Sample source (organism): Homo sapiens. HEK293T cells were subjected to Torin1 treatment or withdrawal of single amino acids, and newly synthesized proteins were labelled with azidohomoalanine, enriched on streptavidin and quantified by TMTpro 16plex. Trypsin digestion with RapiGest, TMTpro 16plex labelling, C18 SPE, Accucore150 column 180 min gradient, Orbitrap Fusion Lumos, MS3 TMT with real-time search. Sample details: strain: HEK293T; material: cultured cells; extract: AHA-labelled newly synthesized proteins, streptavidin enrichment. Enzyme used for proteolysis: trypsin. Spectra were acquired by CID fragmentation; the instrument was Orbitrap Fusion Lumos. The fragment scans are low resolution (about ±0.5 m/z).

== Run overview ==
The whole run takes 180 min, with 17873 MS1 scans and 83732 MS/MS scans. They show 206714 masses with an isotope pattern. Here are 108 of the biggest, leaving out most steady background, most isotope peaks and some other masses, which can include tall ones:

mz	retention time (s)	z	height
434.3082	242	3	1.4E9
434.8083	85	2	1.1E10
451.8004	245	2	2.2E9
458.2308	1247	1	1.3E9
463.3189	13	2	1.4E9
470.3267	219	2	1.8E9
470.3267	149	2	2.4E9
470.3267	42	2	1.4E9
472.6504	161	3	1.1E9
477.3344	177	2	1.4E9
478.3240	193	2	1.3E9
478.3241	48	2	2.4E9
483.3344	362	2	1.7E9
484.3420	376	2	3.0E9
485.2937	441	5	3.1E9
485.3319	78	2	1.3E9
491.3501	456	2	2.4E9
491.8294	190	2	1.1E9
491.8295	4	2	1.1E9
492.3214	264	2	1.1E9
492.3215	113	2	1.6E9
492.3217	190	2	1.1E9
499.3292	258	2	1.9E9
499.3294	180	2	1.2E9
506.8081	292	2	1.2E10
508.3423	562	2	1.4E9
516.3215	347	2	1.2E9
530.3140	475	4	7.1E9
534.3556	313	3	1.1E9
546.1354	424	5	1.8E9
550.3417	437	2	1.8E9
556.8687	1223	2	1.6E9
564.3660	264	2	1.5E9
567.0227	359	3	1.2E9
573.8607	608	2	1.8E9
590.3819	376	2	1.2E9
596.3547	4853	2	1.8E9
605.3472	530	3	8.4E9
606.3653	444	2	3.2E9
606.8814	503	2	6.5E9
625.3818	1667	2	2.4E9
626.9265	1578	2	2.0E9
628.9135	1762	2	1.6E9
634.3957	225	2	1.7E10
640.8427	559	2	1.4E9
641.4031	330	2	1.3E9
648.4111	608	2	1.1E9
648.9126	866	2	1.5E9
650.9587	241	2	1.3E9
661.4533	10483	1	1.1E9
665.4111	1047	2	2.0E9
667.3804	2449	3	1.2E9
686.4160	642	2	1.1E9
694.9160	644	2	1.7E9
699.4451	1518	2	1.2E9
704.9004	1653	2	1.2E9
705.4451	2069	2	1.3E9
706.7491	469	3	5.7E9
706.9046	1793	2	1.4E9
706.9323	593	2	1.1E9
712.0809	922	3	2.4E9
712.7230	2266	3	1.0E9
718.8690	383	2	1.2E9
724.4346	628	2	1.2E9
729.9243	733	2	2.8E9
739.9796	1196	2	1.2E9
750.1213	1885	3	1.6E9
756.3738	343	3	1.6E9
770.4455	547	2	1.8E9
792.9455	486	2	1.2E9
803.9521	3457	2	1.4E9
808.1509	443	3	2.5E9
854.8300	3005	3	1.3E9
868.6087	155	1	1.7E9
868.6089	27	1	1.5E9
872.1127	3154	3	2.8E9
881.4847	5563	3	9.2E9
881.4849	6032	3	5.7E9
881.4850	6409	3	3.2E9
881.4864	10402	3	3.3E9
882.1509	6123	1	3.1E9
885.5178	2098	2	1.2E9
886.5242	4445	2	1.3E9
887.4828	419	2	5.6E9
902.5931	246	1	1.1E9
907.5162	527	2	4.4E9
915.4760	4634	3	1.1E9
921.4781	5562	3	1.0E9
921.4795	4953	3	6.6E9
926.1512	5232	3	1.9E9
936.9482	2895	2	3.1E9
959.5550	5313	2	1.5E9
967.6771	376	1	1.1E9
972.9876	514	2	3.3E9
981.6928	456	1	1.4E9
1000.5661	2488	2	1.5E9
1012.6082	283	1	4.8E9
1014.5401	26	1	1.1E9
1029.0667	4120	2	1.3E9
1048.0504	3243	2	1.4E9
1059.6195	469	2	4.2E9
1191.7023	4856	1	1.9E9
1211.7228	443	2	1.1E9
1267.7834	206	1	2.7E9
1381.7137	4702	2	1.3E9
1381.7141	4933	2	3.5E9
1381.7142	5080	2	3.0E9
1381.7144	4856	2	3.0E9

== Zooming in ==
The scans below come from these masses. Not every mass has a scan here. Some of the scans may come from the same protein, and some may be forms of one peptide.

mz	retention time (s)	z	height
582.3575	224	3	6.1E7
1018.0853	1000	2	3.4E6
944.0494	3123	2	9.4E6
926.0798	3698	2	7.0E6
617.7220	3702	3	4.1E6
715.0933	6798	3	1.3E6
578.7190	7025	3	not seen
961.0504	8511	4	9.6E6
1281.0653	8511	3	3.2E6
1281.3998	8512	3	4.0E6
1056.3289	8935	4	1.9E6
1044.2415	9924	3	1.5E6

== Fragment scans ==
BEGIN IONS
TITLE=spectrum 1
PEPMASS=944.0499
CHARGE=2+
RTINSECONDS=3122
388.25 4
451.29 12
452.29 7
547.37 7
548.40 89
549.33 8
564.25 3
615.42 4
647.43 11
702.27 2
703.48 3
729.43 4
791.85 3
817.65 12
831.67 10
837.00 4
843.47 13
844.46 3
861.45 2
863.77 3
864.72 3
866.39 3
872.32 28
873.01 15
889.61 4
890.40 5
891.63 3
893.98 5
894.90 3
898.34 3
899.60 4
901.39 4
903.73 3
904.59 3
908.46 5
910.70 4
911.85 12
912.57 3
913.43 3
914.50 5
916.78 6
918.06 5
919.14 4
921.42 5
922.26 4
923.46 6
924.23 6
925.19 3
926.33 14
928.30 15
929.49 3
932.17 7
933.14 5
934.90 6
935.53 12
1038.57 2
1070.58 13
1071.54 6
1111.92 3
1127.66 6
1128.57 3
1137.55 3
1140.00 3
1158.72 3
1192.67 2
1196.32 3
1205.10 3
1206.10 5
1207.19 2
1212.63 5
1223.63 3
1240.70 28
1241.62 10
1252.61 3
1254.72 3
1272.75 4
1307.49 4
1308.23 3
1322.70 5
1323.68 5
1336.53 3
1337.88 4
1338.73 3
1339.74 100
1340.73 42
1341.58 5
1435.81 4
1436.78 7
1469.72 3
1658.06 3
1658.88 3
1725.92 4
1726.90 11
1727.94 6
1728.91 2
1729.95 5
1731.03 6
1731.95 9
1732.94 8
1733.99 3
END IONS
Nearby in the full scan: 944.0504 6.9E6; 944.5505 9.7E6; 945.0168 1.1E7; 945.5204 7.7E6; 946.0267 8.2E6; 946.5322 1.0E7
What each peak is:
| m/z | ion |
|---|---|
| 451.29 | y1 |
| 548.40 | y2 |
| 647.43 | y3 |
| 817.65 | y5 |
| 1158.72 | y8 |
| 1272.75 | y9 |
| 1435.81 | y10 |
| 615.42 | b2 |
| 729.43 | b3 |
| 843.47 | b4 |
| 1070.58 | b6 |
| 1127.66 | b7 |
| 1240.70 | b8 |
| 1339.74 | b9 |
| 1436.78 | b10 |
| 1254.72 | y9-H2O |
| 1223.63 | b8-NH3 |
| 1322.70 | b9-NH3 |
| 914.50 | a5 |
| 1212.63 | a8 |
| 549.33 | y2 isotope |
| 844.46 | b4 isotope |
| 1071.54 | b6 isotope |
| 1128.57 | b7 isotope |
| 1241.62 | b8 isotope |
| 1323.68 | b9-NH3 isotope |
| 1340.73 | b9 isotope |
First choice: [TMTpro]-FYNNVQGLVPK[TMTpro]
Probability: 99%

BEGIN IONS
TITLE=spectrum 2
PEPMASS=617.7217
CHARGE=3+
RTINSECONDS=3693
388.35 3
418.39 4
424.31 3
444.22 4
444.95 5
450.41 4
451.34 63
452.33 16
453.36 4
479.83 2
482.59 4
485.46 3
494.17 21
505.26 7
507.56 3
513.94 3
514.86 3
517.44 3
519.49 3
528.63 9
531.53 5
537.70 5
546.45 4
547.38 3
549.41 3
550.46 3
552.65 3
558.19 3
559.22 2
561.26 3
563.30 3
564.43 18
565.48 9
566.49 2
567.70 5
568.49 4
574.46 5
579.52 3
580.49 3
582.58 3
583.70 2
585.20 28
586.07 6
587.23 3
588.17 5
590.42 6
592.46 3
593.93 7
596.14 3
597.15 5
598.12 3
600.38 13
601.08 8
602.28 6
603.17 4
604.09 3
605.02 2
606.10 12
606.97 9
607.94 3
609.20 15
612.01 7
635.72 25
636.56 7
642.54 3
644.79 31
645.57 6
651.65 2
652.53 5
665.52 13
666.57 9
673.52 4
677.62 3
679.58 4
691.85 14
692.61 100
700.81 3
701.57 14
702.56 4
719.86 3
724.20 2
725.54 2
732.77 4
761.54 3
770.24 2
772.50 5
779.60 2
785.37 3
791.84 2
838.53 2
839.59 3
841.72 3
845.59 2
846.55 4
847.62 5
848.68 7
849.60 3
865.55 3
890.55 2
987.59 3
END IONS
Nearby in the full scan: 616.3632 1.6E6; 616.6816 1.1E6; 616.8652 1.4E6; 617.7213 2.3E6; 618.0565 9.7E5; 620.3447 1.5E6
What each peak is:
| m/z | ion |
|---|---|
| 451.34 | y1 |
| 564.43 | y2 |
| 665.52 | y3 |
| 865.55 | y5 |
| 418.39 | b1 |
| 494.17 | b7++ |
| 644.79 | b10++ |
| 452.33 | y1 isotope |
First choice: [TMTpro]-LQVGQGVSLTLK[TMTpro]
Probability: 99%

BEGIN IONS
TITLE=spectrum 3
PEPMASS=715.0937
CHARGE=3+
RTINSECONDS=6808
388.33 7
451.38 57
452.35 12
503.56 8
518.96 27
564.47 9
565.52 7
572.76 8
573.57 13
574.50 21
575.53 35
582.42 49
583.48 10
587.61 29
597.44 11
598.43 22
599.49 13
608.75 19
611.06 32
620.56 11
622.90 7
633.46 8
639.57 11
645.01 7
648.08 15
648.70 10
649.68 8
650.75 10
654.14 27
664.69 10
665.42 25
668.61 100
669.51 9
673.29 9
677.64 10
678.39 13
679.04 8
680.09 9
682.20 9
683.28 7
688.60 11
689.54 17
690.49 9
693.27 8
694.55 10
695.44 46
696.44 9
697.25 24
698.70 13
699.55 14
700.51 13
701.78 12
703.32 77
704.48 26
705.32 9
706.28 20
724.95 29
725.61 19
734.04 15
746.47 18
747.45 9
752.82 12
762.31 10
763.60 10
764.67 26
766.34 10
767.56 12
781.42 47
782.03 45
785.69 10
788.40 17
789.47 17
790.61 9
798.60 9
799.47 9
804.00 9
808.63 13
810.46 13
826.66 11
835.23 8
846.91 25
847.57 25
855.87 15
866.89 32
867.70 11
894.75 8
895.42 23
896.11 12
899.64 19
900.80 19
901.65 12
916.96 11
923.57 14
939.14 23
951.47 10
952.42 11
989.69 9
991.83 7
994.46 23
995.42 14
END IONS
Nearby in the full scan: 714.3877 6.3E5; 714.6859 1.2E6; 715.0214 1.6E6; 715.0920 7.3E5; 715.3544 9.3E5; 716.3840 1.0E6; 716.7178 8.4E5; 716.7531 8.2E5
What each peak is:
| m/z | ion |
|---|---|
| 451.38 | y1 |
| 582.42 | y2 |
| 695.44 | y3 |
| 808.63 | y4 |
| 923.57 | y5 |
| 622.90 | y8++ |
| 688.60 | y9++ |
| 785.69 | y11++ |
| 835.23 | y12++ |
| 574.50 | b3 |
| 899.64 | b6 |
| 518.96 | b7++ |
| 575.53 | b8++ |
| 611.06 | b9++ |
| 668.61 | b10++ |
| 724.95 | b11++ |
| 781.42 | b12++ |
| 452.35 | y1 isotope |
| 583.48 | y2 isotope |
| 696.44 | y3 isotope |
First choice: [TMTpro]-GLVPPMHLADILMK[TMTpro]
Probability: 99%

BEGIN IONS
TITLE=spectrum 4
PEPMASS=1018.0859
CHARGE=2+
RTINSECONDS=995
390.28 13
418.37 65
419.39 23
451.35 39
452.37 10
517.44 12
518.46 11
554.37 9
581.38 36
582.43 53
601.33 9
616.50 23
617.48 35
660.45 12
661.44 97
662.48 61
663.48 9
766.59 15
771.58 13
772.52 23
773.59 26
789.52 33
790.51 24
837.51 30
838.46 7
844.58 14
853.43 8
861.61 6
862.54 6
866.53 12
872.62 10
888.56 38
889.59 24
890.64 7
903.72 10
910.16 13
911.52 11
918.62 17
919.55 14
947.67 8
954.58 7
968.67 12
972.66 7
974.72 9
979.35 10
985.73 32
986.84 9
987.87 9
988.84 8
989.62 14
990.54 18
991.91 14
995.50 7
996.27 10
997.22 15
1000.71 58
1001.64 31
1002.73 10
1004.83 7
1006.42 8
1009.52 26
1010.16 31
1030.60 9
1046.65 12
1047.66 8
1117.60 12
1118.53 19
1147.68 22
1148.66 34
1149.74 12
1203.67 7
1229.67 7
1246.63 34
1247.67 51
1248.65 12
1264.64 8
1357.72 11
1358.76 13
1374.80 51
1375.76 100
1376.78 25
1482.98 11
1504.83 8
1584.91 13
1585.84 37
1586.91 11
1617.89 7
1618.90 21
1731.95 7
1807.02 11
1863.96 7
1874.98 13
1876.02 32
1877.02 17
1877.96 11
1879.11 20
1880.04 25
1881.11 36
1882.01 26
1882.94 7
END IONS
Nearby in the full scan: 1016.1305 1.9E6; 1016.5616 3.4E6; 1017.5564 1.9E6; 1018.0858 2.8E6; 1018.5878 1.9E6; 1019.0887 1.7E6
What each peak is:
| m/z | ion |
|---|---|
| 451.35 | y1 |
| 918.62 | y5 |
| 1046.65 | y6 |
| 1147.68 | y7 |
| 1374.80 | y9 |
| 1617.89 | y11 |
| 418.37 | b1 |
| 888.56 | b5 |
| 989.62 | b6 |
| 1117.60 | b7 |
| 1584.91 | b11 |
| 771.58 | y4-H2O |
| 972.66 | b6-NH3 |
| 1357.72 | b9-NH3 |
| 390.28 | a1 |
| 661.44 | y3 or b3 |
| 772.52 | y4-NH3 or b4-NH3 |
| 789.52 | y4 or b4 |
| 1246.63 | y8 or b8 |
| 419.39 | b1 isotope |
| 452.37 | y1 isotope |
| 889.59 | b5 isotope |
| 1047.66 | y6 isotope |
First choice: [TMTpro]-LNEQVTQEQPLK[TMTpro]
Probability: 99%

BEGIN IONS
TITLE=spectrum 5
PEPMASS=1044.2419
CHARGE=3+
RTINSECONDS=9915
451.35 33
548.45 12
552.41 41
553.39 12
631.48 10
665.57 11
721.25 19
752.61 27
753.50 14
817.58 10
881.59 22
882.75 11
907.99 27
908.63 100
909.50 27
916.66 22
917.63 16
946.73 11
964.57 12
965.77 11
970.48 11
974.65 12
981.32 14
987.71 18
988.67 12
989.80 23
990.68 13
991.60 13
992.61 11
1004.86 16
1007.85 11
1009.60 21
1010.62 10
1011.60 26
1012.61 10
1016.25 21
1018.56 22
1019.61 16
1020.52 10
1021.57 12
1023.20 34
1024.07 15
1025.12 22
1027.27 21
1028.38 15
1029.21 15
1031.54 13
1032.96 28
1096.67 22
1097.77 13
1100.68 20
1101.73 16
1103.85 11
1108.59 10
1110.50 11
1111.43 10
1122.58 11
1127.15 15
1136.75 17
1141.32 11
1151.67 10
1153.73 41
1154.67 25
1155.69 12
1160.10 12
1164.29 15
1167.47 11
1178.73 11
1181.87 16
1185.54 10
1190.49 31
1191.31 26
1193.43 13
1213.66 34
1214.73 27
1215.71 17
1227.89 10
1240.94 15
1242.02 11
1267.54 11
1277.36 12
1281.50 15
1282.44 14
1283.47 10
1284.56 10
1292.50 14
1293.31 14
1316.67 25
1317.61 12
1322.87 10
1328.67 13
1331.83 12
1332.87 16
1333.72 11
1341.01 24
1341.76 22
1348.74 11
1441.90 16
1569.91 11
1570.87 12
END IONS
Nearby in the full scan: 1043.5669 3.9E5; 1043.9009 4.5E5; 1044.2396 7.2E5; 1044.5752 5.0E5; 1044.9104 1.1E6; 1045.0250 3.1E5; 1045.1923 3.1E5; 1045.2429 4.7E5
What each peak is:
| m/z | ion |
|---|---|
| 451.35 | y1 |
| 552.41 | y2 |
| 665.57 | y3 |
| 752.61 | y4 |
| 881.59 | y5 |
| 1009.60 | y6 |
| 1096.67 | y7 |
| 1153.73 | y8 |
| 1316.67 | y9 |
| 1016.25 | y15++ |
| 631.48 | b3 |
| 817.58 | b4 |
| 916.66 | b5 |
| 987.71 | b6 |
| 1100.68 | b7 |
| 1213.66 | b8 |
| 1569.91 | b11 |
| 907.99 | b13++ |
| 989.80 | b14++ |
| 1190.49 | b18++ |
| 1341.01 | b21++ |
| 991.60 | y6-H2O |
| 553.39 | y2 isotope |
| 753.50 | y4 isotope |
| 882.75 | y5 isotope |
| 917.63 | b5 isotope |
| 988.67 | b6 isotope |
| 1010.62 | y6 isotope |
| 1097.77 | y7 isotope |
| 1101.73 | b7 isotope |
| 1154.67 | y8 isotope |
| 1214.73 | b8 isotope |
| 1317.61 | y9 isotope |
| 1570.87 | b11 isotope |
First choice: [TMTpro]-LNVWVALLNLENMYGSQESLTK[TMTpro]
Probability: 99%

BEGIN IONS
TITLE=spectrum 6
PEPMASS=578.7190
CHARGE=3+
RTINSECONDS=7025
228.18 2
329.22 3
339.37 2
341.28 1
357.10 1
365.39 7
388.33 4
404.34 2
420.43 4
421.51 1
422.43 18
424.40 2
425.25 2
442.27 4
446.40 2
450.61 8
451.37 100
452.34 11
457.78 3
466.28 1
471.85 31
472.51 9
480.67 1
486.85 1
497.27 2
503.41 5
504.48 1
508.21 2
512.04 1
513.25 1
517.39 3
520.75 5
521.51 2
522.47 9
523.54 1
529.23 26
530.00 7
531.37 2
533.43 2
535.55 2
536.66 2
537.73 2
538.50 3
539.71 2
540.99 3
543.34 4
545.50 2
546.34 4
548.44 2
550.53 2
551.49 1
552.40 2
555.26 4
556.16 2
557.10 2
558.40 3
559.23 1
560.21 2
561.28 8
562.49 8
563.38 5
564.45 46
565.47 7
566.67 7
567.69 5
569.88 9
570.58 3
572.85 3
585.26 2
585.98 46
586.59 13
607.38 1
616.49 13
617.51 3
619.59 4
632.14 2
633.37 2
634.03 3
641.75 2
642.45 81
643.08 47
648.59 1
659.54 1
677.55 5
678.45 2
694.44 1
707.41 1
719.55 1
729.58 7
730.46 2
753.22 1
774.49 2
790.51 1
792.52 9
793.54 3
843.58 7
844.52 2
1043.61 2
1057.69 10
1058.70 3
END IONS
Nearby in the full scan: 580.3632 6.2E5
What each peak is:
| m/z | ion |
|---|---|
| 451.37 | y1 |
| 564.45 | y2 |
| 677.55 | y3 |
| 792.52 | y4 |
| 446.40 | y5++ |
| 404.34 | b1 |
| 616.49 | b3 |
| 729.58 | b4 |
| 843.58 | b5 |
| 422.43 | b5++ |
| 471.85 | b6++ |
| 1057.69 | b7 |
| 529.23 | b7++ |
| 585.98 | b8++ |
| 642.45 | b9++ |
| 452.34 | y1 isotope |
| 565.47 | y2 isotope |
| 617.51 | b3 isotope |
| 678.45 | y3 isotope |
| 730.46 | b4 isotope |
| 793.54 | y4 isotope |
| 844.52 | b5 isotope |
| 1058.70 | b7 isotope |
First choice: [TMTpro]-VVILNVDLLK[TMTpro]
Probability: 99%

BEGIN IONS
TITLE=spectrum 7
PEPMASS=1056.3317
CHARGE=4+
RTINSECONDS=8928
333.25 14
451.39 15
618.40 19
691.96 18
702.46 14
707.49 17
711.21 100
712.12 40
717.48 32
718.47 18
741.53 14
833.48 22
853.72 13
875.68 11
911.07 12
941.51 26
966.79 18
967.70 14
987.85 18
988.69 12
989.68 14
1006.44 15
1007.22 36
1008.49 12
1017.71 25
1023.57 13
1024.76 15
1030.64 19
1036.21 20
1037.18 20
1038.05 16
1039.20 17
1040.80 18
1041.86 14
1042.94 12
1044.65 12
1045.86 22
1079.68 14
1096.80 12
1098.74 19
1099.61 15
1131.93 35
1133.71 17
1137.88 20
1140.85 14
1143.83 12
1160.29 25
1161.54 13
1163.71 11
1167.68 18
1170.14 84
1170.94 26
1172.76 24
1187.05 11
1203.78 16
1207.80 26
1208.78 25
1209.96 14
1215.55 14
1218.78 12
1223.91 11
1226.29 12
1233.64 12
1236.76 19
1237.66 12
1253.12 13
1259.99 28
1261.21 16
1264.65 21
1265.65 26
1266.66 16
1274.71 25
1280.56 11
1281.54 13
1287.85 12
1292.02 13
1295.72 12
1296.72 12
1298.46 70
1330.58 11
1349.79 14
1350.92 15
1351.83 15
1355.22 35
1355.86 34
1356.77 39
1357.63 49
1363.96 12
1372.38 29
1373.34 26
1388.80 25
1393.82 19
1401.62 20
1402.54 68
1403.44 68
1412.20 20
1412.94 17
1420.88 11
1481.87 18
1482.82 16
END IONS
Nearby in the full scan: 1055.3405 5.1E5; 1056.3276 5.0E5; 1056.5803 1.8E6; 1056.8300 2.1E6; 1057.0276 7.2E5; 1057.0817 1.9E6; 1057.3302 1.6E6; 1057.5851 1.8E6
What each peak is:
| m/z | ion |
|---|---|
| 333.25 | y3 |
| 717.48 | y7 |
| 1044.65 | y10 |
| 1207.80 | y11 |
| 1264.65 | y12 |
| 1420.88 | b8 |
| 711.21 | b8++ |
| 853.72 | b11++ |
| 1045.86 | b15++ |
| 1402.54 | b22-H2O++ |
| 966.79 | b13++ or y18++ |
| 1401.62 | y13 or y27++ |
| 718.47 | y7 isotope |
First choice: [TMTpro]-VLSAEALK[TMTpro]PGMLLTGTVSSLEDHGYLVDIGVDGTR
Probability: 90%

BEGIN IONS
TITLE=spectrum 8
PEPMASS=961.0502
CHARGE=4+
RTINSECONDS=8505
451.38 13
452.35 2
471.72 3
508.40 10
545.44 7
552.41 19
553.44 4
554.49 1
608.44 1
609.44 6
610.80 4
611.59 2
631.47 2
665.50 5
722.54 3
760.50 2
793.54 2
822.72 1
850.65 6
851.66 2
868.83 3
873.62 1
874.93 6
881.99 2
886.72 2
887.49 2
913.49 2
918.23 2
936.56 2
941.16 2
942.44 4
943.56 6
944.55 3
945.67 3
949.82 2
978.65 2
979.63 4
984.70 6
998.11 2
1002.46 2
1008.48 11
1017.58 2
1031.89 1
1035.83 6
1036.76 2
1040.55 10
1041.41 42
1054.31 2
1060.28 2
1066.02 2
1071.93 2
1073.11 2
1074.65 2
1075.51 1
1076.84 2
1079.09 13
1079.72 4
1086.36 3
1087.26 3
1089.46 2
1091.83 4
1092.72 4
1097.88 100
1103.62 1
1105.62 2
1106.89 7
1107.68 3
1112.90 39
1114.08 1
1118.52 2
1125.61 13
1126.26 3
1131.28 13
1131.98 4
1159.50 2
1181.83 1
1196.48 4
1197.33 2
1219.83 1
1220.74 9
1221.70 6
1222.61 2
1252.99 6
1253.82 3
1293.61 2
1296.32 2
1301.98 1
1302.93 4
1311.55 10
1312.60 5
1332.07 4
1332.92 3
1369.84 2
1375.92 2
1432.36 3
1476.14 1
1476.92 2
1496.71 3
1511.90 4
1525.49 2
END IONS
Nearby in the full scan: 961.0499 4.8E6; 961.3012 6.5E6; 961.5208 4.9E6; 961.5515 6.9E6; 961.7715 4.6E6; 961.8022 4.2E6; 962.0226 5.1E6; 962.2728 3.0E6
What each peak is:
| m/z | ion |
|---|---|
| 451.38 | y1 |
| 552.41 | y2 |
| 665.50 | y3 |
| 850.65 | y5 |
| 979.63 | y6 |
| 1092.72 | y7 |
| 1097.88 | y15++ |
| 1126.26 | y16++ |
| 1311.55 | y20++ |
| 631.47 | b3 |
| 1220.74 | b8 |
| 1040.55 | b14++ |
| 1252.99 | b18++ |
| 1074.65 | y7-H2O |
| 943.56 | b6-NH3 |
| 1079.72 | a7 |
| 452.35 | y1 isotope |
| 553.44 | y2 isotope |
| 851.66 | y5 isotope |
| 944.55 | b6-NH3 isotope |
| 1075.51 | y7-H2O isotope |
| 1221.70 | b8 isotope |
First choice: [TMTpro]-NLVELSFLPGDTGK[TMTpro]PDVLSASLEGQLTK[TMTpro]
Probability: 99%

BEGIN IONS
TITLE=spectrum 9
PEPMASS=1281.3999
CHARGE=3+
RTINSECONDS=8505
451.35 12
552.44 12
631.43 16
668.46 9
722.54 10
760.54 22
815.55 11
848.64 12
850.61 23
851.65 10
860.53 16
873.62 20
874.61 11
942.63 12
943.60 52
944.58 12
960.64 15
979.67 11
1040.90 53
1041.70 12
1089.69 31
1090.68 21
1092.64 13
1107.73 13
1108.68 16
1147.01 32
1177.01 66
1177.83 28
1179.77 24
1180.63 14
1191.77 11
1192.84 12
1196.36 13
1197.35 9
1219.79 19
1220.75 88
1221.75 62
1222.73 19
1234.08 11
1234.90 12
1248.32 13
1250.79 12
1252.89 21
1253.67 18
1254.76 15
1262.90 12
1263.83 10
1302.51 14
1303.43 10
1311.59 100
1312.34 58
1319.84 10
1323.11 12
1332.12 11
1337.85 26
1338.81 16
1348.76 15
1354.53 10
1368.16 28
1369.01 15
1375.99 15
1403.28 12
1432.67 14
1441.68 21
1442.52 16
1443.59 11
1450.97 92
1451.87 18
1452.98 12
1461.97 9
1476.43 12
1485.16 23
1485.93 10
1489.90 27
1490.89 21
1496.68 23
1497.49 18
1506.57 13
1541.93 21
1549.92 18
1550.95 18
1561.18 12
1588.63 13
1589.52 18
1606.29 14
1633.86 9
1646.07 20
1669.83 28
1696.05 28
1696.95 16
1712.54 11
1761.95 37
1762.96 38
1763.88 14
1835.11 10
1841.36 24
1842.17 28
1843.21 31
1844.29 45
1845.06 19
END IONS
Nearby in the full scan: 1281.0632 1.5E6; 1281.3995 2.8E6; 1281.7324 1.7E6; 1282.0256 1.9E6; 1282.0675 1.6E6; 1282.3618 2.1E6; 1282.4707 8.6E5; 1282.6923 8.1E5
What each peak is: no ion series assigned
First choice: unassigned

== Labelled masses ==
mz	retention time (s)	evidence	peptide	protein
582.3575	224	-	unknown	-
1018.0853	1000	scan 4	[TMTpro]-LNEQVTQEQPLK[TMTpro]	PDCD11
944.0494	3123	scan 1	[TMTpro]-FYNNVQGLVPK[TMTpro]	PDCD11
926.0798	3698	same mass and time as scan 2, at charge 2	[TMTpro]-LQVGQGVSLTLK[TMTpro]	PDCD11
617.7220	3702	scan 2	[TMTpro]-LQVGQGVSLTLK[TMTpro]	PDCD11
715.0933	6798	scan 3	[TMTpro]-GLVPPMHLADILMK[TMTpro]	PDCD11
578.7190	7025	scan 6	[TMTpro]-VVILNVDLLK[TMTpro]	PDCD11
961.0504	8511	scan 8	[TMTpro]-NLVELSFLPGDTGK[TMTpro]PDVLSASLEGQLTK[TMTpro]	PDCD11
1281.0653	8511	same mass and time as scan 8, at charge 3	[TMTpro]-NLVELSFLPGDTGK[TMTpro]PDVLSASLEGQLTK[TMTpro]	PDCD11
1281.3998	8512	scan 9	unknown	-
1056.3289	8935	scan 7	[TMTpro]-VLSAEALK[TMTpro]PGMLLTGTVSSLEDHGYLVDIGVDGTR	PDCD11
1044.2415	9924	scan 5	[TMTpro]-LNVWVALLNLENMYGSQESLTK[TMTpro]	PDCD11

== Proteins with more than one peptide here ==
- Scans 1, 2, 3, 4, 5, 6, 7 and 8: 8 peptides of Protein RRP5 homolog (PDCD11, Q14690). These scans cover residues 123-134, 178-212, 478-491, 561-571, 894-903, 970-981, 1389-1416 and 1658-1679 of its 1871 residues.